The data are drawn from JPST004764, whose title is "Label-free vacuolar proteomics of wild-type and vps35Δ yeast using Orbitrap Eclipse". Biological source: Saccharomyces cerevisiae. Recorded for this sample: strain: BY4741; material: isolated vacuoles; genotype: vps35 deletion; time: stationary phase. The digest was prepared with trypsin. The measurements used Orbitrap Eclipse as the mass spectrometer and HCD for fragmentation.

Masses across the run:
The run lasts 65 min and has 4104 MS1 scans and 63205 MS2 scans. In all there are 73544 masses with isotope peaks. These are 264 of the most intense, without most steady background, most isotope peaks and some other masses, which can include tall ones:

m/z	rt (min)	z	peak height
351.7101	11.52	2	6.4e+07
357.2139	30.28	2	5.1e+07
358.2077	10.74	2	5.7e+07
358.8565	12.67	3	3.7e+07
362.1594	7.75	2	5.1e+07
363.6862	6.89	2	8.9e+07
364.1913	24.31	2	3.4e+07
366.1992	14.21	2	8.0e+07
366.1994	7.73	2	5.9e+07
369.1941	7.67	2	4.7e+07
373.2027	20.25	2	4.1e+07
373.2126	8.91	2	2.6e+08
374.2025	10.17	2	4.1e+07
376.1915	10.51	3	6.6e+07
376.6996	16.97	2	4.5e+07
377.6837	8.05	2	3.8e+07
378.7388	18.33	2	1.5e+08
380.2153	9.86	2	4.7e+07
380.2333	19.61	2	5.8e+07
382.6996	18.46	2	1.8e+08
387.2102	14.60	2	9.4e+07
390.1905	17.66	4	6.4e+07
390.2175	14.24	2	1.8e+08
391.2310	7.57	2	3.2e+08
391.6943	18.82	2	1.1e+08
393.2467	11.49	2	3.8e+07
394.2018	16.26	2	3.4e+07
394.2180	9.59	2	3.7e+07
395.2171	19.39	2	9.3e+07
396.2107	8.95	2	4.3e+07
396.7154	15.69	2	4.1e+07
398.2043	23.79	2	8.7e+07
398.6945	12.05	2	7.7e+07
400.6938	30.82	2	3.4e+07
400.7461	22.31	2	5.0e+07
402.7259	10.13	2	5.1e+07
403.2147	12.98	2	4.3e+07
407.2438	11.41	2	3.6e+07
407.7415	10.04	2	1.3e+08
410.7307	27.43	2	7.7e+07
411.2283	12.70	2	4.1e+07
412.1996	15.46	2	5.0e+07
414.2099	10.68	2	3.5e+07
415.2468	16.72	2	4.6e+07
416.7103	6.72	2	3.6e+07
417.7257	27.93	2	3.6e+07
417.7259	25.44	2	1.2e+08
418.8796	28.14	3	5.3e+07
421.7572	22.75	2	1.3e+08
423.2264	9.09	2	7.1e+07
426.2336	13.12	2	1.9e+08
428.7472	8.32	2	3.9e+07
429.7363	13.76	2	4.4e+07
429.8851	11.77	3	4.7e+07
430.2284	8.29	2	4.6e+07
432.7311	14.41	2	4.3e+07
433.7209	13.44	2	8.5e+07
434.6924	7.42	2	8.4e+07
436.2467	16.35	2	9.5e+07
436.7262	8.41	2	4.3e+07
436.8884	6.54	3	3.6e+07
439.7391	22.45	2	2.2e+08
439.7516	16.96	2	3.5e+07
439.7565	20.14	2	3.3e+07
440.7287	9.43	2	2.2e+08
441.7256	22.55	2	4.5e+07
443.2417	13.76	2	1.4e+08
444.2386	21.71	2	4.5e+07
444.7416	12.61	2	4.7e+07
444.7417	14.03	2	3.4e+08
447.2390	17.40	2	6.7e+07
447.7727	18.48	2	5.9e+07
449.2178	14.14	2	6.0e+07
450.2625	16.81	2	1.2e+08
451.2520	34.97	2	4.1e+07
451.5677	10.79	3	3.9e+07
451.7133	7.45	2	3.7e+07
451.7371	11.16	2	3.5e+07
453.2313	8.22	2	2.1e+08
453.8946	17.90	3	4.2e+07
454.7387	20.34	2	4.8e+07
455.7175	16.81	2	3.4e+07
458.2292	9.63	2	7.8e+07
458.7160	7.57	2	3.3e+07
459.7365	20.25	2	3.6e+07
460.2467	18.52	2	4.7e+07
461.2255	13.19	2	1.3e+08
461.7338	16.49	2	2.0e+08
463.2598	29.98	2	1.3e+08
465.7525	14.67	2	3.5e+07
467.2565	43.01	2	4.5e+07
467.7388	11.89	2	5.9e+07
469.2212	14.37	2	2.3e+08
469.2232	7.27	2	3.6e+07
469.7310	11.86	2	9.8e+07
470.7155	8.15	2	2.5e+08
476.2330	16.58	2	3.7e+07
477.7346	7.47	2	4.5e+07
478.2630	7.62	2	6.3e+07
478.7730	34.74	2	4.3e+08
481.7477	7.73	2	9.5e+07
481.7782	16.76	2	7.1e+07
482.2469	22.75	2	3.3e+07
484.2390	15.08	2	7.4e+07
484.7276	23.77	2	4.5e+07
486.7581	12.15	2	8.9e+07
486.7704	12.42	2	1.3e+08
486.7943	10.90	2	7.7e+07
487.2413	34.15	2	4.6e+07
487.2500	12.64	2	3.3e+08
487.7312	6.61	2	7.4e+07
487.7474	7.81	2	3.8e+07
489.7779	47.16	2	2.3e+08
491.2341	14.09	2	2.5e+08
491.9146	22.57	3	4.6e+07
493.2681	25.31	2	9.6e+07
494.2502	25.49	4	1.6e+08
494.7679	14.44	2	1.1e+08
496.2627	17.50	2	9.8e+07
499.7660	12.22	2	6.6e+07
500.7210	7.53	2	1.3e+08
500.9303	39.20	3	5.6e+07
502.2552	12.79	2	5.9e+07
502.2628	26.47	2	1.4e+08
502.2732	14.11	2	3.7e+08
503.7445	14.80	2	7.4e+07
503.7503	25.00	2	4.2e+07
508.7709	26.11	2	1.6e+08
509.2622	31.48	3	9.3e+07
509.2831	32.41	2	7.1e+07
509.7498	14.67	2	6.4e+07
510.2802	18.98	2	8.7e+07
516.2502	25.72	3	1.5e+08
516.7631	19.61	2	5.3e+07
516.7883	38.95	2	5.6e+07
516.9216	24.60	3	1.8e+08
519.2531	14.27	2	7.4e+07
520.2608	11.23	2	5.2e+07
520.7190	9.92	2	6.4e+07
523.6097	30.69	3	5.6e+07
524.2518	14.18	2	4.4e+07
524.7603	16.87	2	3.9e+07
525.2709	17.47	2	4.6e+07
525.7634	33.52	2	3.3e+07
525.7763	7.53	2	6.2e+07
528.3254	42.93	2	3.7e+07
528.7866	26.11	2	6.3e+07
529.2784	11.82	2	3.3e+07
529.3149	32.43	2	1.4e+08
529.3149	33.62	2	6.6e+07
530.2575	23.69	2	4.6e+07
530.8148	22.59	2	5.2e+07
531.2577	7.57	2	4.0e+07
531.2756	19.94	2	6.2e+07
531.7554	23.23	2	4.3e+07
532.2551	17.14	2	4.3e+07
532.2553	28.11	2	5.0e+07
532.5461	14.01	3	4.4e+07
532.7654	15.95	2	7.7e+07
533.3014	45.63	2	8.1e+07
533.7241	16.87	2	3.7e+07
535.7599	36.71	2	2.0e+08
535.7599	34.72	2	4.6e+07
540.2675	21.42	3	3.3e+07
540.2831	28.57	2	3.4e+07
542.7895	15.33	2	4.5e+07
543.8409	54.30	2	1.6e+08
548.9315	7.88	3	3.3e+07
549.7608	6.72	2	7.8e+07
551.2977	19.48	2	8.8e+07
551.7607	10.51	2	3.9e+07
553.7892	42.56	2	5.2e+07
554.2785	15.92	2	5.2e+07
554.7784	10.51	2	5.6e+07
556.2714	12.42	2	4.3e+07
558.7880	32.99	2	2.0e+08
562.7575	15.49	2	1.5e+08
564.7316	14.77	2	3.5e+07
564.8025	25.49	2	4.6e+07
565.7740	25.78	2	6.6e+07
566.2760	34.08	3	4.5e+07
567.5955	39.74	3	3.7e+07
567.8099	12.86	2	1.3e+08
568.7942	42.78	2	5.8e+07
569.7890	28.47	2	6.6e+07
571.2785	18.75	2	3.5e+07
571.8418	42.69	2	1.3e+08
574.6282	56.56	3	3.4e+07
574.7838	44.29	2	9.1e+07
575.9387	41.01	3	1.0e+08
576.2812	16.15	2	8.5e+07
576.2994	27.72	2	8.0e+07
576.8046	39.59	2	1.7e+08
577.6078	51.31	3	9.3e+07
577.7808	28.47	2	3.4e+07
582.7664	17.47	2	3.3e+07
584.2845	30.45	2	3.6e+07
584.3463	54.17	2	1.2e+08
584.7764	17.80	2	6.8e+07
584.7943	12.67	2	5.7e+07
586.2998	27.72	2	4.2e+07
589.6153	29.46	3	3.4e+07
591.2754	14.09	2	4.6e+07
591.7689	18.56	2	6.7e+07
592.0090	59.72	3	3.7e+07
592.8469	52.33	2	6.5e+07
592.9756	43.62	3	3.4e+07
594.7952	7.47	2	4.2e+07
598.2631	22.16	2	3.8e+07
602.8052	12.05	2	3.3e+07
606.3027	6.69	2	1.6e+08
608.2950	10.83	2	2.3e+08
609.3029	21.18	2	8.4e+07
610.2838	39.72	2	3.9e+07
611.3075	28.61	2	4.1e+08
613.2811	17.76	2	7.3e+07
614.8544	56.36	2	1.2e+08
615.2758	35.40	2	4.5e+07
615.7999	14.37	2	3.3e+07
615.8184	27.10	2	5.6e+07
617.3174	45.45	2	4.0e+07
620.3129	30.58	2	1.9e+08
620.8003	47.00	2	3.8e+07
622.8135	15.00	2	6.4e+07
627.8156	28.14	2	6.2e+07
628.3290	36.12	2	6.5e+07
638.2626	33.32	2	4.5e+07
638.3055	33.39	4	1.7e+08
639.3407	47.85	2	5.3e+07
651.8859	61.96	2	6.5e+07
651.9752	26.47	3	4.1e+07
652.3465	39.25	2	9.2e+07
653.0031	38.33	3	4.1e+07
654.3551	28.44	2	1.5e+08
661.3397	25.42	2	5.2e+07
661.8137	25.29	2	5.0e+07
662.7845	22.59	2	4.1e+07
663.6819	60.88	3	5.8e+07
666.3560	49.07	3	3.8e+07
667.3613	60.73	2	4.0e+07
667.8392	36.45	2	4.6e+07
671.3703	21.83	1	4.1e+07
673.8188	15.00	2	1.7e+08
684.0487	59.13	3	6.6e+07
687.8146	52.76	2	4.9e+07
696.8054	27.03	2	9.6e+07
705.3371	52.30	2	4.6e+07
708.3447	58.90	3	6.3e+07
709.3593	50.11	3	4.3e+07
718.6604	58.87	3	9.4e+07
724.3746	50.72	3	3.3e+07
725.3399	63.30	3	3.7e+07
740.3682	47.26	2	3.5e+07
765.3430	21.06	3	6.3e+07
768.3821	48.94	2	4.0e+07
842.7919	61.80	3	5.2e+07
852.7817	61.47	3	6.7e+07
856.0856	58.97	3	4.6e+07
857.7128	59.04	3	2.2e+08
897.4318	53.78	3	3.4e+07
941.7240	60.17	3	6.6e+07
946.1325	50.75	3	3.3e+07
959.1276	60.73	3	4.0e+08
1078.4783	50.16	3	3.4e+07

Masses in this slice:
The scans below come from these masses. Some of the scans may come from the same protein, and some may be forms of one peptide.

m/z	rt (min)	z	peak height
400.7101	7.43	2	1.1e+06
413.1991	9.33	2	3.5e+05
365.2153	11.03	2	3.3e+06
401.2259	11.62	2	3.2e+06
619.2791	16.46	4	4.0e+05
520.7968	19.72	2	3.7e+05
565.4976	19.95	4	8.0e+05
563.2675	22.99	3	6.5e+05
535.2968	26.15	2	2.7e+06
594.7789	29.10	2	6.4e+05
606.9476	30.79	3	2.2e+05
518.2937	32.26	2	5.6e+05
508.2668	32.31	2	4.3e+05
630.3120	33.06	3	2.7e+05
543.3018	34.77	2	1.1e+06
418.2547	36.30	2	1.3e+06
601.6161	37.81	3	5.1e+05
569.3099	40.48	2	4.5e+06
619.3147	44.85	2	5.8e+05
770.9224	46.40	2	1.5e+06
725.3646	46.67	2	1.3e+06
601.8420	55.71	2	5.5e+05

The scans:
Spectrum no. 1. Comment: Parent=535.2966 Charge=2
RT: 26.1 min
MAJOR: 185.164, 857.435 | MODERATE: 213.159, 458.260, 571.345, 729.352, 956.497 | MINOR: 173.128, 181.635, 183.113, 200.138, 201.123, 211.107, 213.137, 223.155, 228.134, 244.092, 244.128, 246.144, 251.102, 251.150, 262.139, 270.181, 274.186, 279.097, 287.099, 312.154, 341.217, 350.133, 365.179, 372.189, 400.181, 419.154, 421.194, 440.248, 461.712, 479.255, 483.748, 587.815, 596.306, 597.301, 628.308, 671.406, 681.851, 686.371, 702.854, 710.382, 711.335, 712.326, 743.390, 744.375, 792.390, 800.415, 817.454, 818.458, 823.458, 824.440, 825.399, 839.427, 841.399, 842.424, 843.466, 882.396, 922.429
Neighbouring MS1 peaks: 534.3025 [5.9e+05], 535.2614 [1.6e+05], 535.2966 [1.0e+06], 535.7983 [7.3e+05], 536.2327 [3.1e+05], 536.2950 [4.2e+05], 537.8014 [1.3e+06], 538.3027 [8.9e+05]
Fragment ions: 857.435: y9 | 185.164: a2 | 458.260: y4 | 213.159: b2 | 956.497: y10 | 571.345: y5 | 800.415: y8 | 312.154: internal PVD | 262.139: y2 | 743.390: y7 | 686.371: y6 | 839.427: y9-18 | 270.181: b3 | 440.248: y4-18 | 287.099: internal GGGD | 244.128: y2-18
Best match: LVGGGDLPVDK
How sure: confident

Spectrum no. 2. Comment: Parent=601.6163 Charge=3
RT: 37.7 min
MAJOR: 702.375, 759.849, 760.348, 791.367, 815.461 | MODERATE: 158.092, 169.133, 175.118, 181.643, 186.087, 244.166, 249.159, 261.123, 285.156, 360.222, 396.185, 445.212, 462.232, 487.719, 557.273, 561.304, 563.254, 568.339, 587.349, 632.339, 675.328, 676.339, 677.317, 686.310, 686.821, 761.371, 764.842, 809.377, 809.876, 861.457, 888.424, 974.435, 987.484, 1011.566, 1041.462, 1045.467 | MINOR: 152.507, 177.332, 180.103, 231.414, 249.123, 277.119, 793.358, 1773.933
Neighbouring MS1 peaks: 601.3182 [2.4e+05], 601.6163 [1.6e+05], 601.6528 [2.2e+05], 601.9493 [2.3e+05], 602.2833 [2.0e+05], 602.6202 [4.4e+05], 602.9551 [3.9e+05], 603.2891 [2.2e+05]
Fragment ions: 760.348: y12^2 iso1 | 759.849: y12^2 | 809.876: y13^2 iso1 | 809.377: y13^2 | 158.092: a2 | 686.310: y11^2 | 677.317: y11-18^2 | 285.156: b3 | 186.087: b2 | 861.457: y7 | 557.273: y9^2 | 175.118: y1
Best match: NAVFEEDHDEMVIVR
How sure: probable
Another precursor seems to contribute: YRENLDPVLNNINVK (3+), giving 360.222: y3 | 563.254: b4 | 587.349: y5 | 676.339: b5 | 791.367: b6 | 888.424: b7 | 987.484: b8

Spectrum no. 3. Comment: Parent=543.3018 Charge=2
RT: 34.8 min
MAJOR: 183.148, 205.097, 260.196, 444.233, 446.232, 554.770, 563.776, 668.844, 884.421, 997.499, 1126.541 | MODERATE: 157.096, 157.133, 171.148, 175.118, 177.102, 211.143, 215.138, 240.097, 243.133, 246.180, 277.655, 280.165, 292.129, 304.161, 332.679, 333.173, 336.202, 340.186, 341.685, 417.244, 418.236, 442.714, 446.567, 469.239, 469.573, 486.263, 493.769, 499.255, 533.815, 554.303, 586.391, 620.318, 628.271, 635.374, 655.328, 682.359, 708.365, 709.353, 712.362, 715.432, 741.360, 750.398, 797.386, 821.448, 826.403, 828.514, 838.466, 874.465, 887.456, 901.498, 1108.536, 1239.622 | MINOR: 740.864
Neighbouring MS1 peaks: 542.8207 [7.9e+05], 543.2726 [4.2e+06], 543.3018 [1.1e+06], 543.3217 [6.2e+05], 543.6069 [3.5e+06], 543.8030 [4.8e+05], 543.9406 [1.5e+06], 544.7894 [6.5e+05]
Fragment ions: 444.233: y7^2 | 260.196: y2 | 887.456: y7 | 750.398: y6 | 826.403: b7 | 171.148: a2 | 493.769: y8^2 | 336.202: b3 | 635.374: y5
Best match: VVHDLFDLK
How sure: probable
Another precursor seems to contribute: FGSPIELSDQHIER (3+), giving 175.118: y1 | 205.097: b2 | 292.129: b3 | 304.161: y2 | 417.244: y3 | 554.303: y4 | 682.359: y5 | 797.386: y6 | 884.421: y7 | 997.499: y8 | 1126.541: y9 | 1239.622: y10

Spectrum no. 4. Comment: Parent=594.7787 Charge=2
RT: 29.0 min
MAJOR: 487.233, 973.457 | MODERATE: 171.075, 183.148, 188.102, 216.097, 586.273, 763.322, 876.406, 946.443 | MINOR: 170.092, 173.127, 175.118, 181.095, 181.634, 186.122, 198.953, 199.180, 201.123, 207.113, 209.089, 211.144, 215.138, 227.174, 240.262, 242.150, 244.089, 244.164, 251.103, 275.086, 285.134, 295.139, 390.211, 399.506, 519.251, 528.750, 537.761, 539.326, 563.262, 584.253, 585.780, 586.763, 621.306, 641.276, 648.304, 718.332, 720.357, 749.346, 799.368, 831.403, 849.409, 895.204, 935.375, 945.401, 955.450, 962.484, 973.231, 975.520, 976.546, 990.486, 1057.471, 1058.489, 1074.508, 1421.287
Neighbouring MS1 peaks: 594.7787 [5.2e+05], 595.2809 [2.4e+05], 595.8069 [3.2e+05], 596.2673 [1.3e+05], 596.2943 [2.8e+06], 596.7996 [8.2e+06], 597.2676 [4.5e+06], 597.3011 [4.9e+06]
Fragment ions: 973.457: y8 | 487.233: y8^2 | 763.322: y6 | 188.102: a2 | 876.406: y7 | 216.097: b2 | 183.148: internal PL-28 | 585.780: parent-18^2 | 648.304: y5 | 519.251: y4 | 390.211: y3 | 211.144: internal PL | 528.750: y9-18^2 | 1074.508: y9 | 584.253: internal PLDEE | 1057.471: y9-17 | 537.761: y9^2 | 955.450: y8-18 | 641.276: internal PLDEEG | 295.139: b3-18
Best match: NTPLDEEGWK
How sure: confident

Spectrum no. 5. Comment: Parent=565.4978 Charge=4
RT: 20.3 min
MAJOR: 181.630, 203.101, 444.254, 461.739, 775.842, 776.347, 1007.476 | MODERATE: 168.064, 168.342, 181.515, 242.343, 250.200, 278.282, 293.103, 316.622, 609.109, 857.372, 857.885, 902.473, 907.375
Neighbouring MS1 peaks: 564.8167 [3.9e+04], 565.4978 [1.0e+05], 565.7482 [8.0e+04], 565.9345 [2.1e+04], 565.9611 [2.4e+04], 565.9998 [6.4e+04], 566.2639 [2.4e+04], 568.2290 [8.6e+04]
Fragment ions: 776.347: y12^2 iso1 | 1007.476: y8 | 775.842: y12^2 | 203.101: a2 | 857.372: y13^2
Best match: TESEVYYENHPQSYYHGR
How sure: possible

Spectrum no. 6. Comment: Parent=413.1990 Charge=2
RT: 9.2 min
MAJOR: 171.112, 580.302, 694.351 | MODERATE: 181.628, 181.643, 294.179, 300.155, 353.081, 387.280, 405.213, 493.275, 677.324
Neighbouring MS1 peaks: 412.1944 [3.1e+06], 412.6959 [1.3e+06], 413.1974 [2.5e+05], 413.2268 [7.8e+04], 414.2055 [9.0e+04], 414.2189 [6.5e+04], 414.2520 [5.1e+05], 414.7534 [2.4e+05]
Fragment ions: 694.351: y6 | 580.302: y5 | 677.324: y6-17 | 294.179: y2 | 493.275: y4 | 405.213: y3-17
Best match: MNSAQFK
How sure: confident

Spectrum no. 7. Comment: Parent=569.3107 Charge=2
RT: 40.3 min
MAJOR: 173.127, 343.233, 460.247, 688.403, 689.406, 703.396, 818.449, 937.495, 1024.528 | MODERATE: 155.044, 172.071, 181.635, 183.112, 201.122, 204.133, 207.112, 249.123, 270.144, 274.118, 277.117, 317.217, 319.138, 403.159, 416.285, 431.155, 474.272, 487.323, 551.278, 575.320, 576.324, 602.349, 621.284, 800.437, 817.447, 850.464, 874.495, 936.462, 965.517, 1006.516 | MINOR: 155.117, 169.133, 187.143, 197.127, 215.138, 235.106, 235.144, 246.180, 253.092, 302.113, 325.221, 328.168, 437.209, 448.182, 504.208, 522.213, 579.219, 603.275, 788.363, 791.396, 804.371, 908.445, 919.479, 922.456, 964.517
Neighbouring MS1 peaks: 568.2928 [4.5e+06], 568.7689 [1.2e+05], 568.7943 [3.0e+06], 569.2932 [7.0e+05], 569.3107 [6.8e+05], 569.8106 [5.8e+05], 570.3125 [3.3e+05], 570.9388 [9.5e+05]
Fragment ions: 937.495: y9 | 1024.528: y10 | 703.396: y7 | 173.127: a2 | 460.247: y9-18^2 | 201.122: b2 | 850.464: y8 | 317.217: y3 | 270.144: b3-18 | 204.133: y2 | 602.349: y6 | 487.323: y5 | 1006.516: y10-18 | 416.285: y4 | 183.112: b2-18 | 919.479: y9-18
Best match: LSSFTDAVLGK
How sure: confident
Another precursor seems to contribute: GNFEITMPVK (2+), giving 172.071: b2 | 246.180: y2 | 319.138: b3 | 343.233: y3 | 448.182: b4 | 474.272: y4 | 575.320: y5 | 688.403: y6 | 817.447: y7 | 964.517: y8

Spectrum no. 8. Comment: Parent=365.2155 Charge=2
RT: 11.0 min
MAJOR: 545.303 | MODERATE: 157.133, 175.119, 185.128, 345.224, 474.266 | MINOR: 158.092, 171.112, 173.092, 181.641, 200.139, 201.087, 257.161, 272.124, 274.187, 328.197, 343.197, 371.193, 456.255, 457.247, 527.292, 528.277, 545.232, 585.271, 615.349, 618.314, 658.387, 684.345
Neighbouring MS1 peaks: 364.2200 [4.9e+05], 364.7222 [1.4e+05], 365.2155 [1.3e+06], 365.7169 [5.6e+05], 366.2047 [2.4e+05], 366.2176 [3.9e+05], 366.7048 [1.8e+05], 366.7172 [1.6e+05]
Fragment ions: 545.303: y5 | 157.133: a2 | 345.224: y3 | 474.266: y4 | 175.119: y1 | 185.128: b2 | 272.124: internal AEA | 201.087: internal AE | 257.161: y2-17 | 328.197: y3-17 | 658.387: y6 | 528.277: y5-17 | 158.092: y1-17 | 173.092: internal AE-28 | 456.255: y4-18 | 274.187: y2 | 371.193: internal AEAV | 527.292: y5-18 | 171.112: internal AV
Best match: ALAEAVR
How sure: confident

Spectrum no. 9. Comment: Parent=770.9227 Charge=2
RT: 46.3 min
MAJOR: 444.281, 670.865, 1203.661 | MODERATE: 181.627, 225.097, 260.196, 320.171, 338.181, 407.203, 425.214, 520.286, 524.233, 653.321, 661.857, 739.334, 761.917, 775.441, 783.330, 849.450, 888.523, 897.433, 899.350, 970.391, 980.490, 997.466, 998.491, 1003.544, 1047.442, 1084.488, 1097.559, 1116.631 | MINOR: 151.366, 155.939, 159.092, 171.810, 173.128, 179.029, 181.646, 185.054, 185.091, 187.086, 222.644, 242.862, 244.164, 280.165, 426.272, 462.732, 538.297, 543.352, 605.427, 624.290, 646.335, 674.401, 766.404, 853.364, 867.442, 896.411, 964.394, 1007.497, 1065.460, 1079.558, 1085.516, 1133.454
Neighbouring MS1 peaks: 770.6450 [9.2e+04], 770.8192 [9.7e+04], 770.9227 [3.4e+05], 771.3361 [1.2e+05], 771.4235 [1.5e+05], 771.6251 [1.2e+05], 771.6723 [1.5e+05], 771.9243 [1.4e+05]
Fragment ions: 444.281: y4 | 670.865: y12^2 | 1203.661: y11 | 338.181: b3 | 1003.544: y9 | 1116.631: y10 | 425.214: b4 | 1097.559: b10 | 761.917: parent-18^2 | 225.097: internal HS | 320.171: b3-18 | 661.857: y12-18^2 | 998.491: b9 | 980.490: b9-18 | 407.203: b4-18 | 520.286: b5-18 | 260.196: y2 | 888.523: y8 | 653.321: b6 | 849.450: b8-18 | 775.441: y7 | 1079.558: b10-18 | 173.128: a2 | 426.272: y4-18 | 543.352: y5 | 867.442: b8 | 766.404: b7 | 538.297: b5 | 674.401: y6 | 185.091: internal PS
Best match: SLHSIDLTMVPSIK
How sure: confident

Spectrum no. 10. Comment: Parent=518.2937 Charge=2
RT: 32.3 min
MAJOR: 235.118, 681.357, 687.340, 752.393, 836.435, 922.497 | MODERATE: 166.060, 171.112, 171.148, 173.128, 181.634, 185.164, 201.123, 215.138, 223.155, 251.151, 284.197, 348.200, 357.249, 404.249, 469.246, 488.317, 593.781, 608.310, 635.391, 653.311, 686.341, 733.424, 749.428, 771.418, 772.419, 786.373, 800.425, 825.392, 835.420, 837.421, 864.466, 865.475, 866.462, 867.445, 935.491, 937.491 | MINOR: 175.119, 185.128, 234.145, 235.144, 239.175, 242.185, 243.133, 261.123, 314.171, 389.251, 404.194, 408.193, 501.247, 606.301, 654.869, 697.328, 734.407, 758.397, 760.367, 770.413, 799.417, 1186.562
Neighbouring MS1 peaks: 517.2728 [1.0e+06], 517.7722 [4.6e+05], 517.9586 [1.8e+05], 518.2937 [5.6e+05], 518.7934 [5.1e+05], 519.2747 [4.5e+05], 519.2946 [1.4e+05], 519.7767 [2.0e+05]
Fragment ions: 752.393: y7 | 922.497: y9 | 681.357: y6 | 865.475: y8 | 171.112: b2 | 284.197: b3 | 404.249: y4 | 234.145: y2
Best match: LGLAYNGLSK
How sure: confident

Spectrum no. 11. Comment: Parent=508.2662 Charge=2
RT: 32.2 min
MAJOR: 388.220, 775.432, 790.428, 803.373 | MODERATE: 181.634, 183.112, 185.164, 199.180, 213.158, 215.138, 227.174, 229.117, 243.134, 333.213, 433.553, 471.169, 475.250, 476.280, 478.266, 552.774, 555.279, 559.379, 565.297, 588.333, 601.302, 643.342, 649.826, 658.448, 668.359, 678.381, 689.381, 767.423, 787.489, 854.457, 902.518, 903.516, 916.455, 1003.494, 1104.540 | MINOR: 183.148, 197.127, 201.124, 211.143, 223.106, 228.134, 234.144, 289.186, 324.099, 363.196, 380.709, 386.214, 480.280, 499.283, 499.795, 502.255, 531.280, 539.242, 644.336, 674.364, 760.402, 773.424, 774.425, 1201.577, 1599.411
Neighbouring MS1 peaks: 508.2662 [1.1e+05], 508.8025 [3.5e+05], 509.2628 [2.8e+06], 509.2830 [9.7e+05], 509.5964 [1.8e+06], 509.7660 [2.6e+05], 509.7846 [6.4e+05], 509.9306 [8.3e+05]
Fragment ions: 803.373: y6 | 185.164: a2 | 916.455: y7 | 643.342: y5 | 213.158: b2 | 333.213: y3 | 234.144: y2 | 480.280: y4
Best match: VLC[+57.0215]YFVSK
How sure: probable
Another precursor seems to contribute: INPPTGADFHITSR (3+), giving 228.134: b2 | 363.196: y3 | 476.280: y4 | 760.402: y6 | 1003.494: y9 | 1104.540: y10

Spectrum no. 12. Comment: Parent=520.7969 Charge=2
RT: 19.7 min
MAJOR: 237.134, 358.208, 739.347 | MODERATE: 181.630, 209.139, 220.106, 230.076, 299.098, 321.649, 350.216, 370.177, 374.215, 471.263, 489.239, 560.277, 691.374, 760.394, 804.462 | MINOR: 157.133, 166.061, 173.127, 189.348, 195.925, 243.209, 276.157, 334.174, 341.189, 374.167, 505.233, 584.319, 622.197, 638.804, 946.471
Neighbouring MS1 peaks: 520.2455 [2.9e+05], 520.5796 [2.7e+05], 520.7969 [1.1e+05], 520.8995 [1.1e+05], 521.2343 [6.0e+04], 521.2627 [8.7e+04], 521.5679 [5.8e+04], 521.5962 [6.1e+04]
Fragment ions: 237.134: b2 | 358.208: y3 | 804.462: y7 | 691.374: y6 | 471.263: y8^2 | 350.216: b3 | 209.139: a2 | 334.174: internal IGY
Best match: VHIGYIPNK
How sure: confident

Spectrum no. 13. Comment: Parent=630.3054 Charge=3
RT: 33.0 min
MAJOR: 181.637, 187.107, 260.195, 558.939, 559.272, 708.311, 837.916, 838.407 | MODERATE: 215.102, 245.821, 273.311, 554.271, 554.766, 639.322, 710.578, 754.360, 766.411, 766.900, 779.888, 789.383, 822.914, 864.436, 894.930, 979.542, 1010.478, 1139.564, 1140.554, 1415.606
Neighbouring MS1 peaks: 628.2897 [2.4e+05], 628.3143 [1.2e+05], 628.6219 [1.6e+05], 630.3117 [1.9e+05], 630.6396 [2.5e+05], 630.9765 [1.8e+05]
Fragment ions: 708.311: b12^2 | 187.107: a2 | 559.272: y14^3 iso1 | 260.195: y2 | 558.939: y14^3 | 837.916: y14^2 | 789.383: y13^2 | 1415.606: b12 | 639.322: y10^2 | 215.102: b2
Best match: DVPANDQQFRDEVDIK
How sure: probable

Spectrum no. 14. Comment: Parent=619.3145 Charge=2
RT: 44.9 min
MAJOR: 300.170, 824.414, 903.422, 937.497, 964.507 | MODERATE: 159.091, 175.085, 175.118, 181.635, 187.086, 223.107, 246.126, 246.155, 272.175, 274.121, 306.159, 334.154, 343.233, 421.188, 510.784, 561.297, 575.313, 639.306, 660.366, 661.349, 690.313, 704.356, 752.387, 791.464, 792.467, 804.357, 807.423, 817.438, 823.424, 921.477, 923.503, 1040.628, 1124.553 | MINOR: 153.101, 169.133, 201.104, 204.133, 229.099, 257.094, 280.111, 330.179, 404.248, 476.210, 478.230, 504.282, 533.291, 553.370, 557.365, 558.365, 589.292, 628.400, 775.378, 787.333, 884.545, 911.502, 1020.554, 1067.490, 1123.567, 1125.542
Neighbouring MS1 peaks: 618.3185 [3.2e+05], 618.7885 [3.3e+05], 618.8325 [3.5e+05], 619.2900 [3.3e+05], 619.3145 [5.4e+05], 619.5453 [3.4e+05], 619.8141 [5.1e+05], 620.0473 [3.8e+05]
Fragment ions: 964.507: y8 | 817.438: y7 | 704.356: y6 | 274.121: b2 | 575.313: y5 | 421.188: b3 | 175.118: y1 | 246.126: a2
Best match: LC[+57.0215]FIEASLER
How sure: confident
Another precursor seems to contribute: LWIYQESLGK (2+), giving 204.133: y2 | 300.170: b2 | 404.248: y4 | 533.291: y5 | 661.349: y6 | 824.414: y7 | 937.497: y8 | 1123.567: y9

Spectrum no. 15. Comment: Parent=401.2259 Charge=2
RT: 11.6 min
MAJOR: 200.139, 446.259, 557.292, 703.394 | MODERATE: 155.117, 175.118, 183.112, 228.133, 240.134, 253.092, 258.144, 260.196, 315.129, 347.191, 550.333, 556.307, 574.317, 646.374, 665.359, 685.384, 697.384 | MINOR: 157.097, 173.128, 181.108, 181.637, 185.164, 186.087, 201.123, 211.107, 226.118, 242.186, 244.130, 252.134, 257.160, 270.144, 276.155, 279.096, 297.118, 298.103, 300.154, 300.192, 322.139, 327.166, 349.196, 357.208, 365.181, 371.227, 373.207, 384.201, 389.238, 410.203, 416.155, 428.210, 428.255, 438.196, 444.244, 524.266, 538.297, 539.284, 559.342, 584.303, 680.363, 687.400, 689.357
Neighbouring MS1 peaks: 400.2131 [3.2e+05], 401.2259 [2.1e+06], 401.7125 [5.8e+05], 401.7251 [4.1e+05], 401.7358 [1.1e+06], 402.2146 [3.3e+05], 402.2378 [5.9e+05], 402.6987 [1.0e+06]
Fragment ions: 200.139: a2 | 557.292: y5-17 | 446.259: y4 | 574.317: y5 | 260.196: y2 | 556.307: y5-18 | 315.129: internal QGE | 228.133: b2 | 371.227: y3-18 | 297.118: internal QGE-18 | 428.210: internal IQGE | 687.400: y6 | 389.238: y3 | 211.107: b2-17 | 186.087: internal QG | 300.154: internal GEL | 242.186: y2-18
Best match: NIQGELK
How sure: confident
Another precursor seems to contribute: VGSIVAEK (2+), giving 157.097: b2 | 244.130: b3 | 276.155: y2 | 347.191: y3 | 559.342: y5 | 646.374: y6 | 703.394: y7

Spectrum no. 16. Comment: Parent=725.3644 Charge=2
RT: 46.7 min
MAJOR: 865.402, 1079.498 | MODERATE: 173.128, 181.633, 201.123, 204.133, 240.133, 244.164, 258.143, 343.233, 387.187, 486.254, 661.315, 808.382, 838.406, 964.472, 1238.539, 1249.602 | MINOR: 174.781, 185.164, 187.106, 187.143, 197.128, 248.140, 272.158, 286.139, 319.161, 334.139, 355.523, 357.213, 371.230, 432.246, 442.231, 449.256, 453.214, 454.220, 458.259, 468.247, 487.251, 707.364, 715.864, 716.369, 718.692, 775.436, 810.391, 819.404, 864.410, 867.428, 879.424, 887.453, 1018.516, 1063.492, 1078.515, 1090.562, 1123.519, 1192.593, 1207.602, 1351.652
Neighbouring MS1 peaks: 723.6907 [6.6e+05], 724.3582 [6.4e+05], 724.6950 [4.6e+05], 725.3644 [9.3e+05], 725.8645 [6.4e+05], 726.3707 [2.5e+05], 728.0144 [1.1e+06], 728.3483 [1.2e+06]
Fragment ions: 865.402: y8 | 1079.498: y10 | 1249.602: y12 | 964.472: y9 | 240.133: b3-18 | 173.128: a2 | 201.123: b2 | 343.233: a4 | 387.187: internal TGLD | 808.382: y7 | 486.254: b5 | 661.315: y6 | 258.143: b3 | 204.133: y2 | 286.139: internal GLD | 458.259: a5 | 1192.593: y11 | 468.247: b5-18 | 319.161: y3 | 432.246: y4 | 187.106: y2-17 | 272.158: internal TGL | 371.230: b4
Best match: VTGLDVGFNDLN[+0.9840]GK
How sure: confident

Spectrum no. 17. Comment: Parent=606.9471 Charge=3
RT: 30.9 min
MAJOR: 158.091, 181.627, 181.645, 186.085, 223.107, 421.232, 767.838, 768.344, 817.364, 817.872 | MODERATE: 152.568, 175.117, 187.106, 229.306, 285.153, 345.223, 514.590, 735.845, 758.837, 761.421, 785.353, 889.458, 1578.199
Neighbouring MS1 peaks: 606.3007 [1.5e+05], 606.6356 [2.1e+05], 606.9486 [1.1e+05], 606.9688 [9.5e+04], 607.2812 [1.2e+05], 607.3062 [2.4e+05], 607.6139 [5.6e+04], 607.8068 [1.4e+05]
Against scan 2, this peptide measures about 15.99 Da heavier. Shared peaks include scan 2's b2, b3 and y1. Moved by the same mass, divided by the ion's charge: that scan's y12^2 to 767.838, y13^2 to 817.364.
Fragment ions: 768.344: y12^2 iso1 | 186.085: b2 | 767.838: y12^2 | 817.872: y13^2 iso1 | 158.091: a2 | 817.364: y13^2 | 175.117: y1 | 758.837: y12-18^2 | 285.153: b3
Best match: NAVFEEDHDEM[+15.9949]VIVR
How sure: possible

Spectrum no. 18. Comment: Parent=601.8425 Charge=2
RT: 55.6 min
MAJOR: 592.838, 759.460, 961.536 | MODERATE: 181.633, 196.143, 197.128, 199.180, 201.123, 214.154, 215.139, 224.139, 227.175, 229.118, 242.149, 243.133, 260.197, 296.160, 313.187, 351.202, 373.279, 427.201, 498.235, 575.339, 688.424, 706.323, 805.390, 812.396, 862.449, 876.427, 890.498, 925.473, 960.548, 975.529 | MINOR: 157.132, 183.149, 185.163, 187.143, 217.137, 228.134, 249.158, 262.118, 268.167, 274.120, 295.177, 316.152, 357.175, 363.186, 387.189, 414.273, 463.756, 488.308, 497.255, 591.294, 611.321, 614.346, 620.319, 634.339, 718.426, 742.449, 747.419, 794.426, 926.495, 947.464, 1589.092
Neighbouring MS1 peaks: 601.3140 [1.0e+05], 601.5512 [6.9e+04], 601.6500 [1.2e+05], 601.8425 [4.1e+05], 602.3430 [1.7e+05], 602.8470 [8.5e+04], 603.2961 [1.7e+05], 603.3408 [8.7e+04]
Fragment ions: 961.536: y9 | 759.460: y7 | 592.838: parent-18^2 | 214.154: a2 | 890.498: y8 | 688.424: y6 | 201.123: internal LS | 575.339: y5 | 296.160: b3-17 | 242.149: b2 | 812.396: b8-18 | 199.180: internal IL-28 | 260.197: y2 | 224.139: b2-18 | 227.175: internal IL | 229.118: internal DI | 427.201: b4-17 | 373.279: y3 | 313.187: b3 | 498.235: b5-17 | 925.473: b9-18 | 295.177: b3-18 | 488.308: y4 | 274.120: internal AMA | 497.255: b5-18 | 387.189: internal ALSD | 611.321: b6-17 | 316.152: internal LSD
Best match: QIAMALSDILK
How sure: confident

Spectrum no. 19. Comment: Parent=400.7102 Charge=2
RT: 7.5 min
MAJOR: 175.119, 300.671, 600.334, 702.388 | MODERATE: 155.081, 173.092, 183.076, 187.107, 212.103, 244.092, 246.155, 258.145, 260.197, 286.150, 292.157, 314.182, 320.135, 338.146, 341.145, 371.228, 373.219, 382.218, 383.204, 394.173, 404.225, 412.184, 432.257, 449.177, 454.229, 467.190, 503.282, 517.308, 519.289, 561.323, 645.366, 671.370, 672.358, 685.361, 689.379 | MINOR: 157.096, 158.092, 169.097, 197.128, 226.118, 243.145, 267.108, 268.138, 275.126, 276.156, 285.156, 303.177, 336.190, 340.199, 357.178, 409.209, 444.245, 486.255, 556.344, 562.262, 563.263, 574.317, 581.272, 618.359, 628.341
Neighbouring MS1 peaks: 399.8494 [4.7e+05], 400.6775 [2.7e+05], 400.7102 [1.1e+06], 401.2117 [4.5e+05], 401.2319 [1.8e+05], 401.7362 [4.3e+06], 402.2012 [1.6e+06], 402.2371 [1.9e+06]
Fragment ions: 300.671: y5^2 | 600.334: y5 | 341.145: internal PNE | 503.282: y4 | 260.197: y2 | 173.092: a2 | 394.173: b4-18 | 292.157: y5-17^2 | 183.076: b2-18 | 412.184: b4 | 454.229: internal PNEL | 671.370: y6 | 371.228: y3-18 | 336.190: y6^2 | 486.255: y4-17 | 357.178: internal NEL
Best match: EAPNELK
How sure: likely

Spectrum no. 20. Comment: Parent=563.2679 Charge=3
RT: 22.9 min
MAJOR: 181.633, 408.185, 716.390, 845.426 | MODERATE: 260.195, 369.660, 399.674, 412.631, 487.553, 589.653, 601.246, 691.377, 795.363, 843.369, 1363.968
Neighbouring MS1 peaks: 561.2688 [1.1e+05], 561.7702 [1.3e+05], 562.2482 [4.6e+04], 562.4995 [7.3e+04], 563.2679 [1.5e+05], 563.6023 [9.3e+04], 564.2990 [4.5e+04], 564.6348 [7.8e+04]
Fragment ions: 716.390: y6 | 845.426: y7 | 843.369: b7 | 260.195: y2
Best match: VNEHDTFENNEVLK
How sure: possible

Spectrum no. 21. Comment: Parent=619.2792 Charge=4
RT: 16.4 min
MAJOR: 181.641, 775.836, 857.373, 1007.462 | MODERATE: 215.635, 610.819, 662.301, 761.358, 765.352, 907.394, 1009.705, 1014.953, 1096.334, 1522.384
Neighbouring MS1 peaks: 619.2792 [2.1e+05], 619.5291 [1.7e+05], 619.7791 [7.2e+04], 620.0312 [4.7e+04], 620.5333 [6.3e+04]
Fragment ions: 775.836: y12^2 | 1007.462: y8 | 857.373: y13^2 | 1014.953: y16^2 | 662.301: b6 | 907.394: b8-17 | 761.358: b7
Best match: SKTESEVYYENHPQSYYHGR
How sure: probable

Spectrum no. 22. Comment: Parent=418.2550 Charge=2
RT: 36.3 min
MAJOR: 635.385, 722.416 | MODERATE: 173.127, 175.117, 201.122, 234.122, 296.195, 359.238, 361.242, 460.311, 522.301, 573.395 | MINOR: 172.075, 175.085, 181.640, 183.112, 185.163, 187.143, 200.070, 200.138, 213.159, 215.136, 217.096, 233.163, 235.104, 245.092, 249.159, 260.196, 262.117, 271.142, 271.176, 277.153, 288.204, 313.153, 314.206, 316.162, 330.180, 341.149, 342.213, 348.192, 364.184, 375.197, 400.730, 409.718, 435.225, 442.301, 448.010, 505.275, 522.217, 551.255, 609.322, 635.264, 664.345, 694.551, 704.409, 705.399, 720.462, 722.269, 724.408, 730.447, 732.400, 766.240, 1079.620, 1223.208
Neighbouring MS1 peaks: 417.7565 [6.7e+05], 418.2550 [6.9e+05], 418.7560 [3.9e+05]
Fragment ions: 722.416: y6 | 635.385: y5 | 522.301: y4 | 173.127: a2 | 359.238: y3 | 201.122: b2 | 175.117: y1 | 296.195: b3-18 | 704.409: y6-18 | 271.176: y2-17 | 342.213: y3-17 | 314.206: b3 | 288.204: y2 | 183.112: b2-18 | 364.184: internal SLY | 348.192: internal LYA | 249.159: internal LY-28 | 505.275: y4-17 | 435.225: internal SLYA | 277.153: internal LY
Best match: ISLYALR
How sure: confident

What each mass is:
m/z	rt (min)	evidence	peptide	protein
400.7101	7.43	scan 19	EAPNELK (uncertain)	MHP1, if the peptide is right
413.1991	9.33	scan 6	MNSAQFK	MHP1
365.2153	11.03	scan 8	ALAEAVR	MHP1
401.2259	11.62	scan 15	NIQGELK	MHP1
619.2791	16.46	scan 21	SKTESEVYYENHPQSYYHGR	MHP1
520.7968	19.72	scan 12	VHIGYIPNK	FOL2
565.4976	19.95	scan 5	TESEVYYENHPQSYYHGR (uncertain)	MHP1, if the peptide is right
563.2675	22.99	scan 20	VNEHDTFENNEVLK (uncertain)	MHP1, if the peptide is right
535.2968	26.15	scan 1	LVGGGDLPVDK	MHP1
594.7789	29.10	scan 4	NTPLDEEGWK	MHP1
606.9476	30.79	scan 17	NAVFEEDHDEM[+15.9949]VIVR (uncertain)	FOL2, if the peptide is right
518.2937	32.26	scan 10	LGLAYNGLSK	MHP1
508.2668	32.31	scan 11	VLC[+57.0215]YFVSK	MHP1
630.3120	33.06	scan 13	DVPANDQQFRDEVDIK	MHP1
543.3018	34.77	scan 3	VVHDLFDLK	MHP1
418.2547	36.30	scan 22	ISLYALR	MHP1
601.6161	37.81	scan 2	NAVFEEDHDEMVIVR	FOL2
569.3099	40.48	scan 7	LSSFTDAVLGK	MHP1
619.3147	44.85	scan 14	LC[+57.0215]FIEASLER	MHP1
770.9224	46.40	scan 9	SLHSIDLTMVPSIK	MHP1
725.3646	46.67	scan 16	VTGLDVGFNDLN[+0.9840]GK	MHP1
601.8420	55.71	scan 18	QIAMALSDILK	FOL2

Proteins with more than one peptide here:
- Scans 1, 3, 4, 6, 7, 8, 9, 10, 11, 13, 14, 15, 16, 21 and 22: 15 peptides of MAP-homologous protein 1 (MHP1, P43638). These scans cover residues 220-239, 731-748, 751-764, 817-823, 836-845, 860-884, 1004-1010, 1033-1046, 1102-1110, 1126-1135, 1222-1237 and 1252-1262 of its 1398 residues. Scans 5, 19 and 20 may belong here too.
- Scans 2, 12 and 18: 3 peptides of GTP cyclohydrolase 1 (FOL2, P51601). These scans cover residues 110-124, 143-151 and 179-189 of its 243 residues. Scan 17 may belong here too.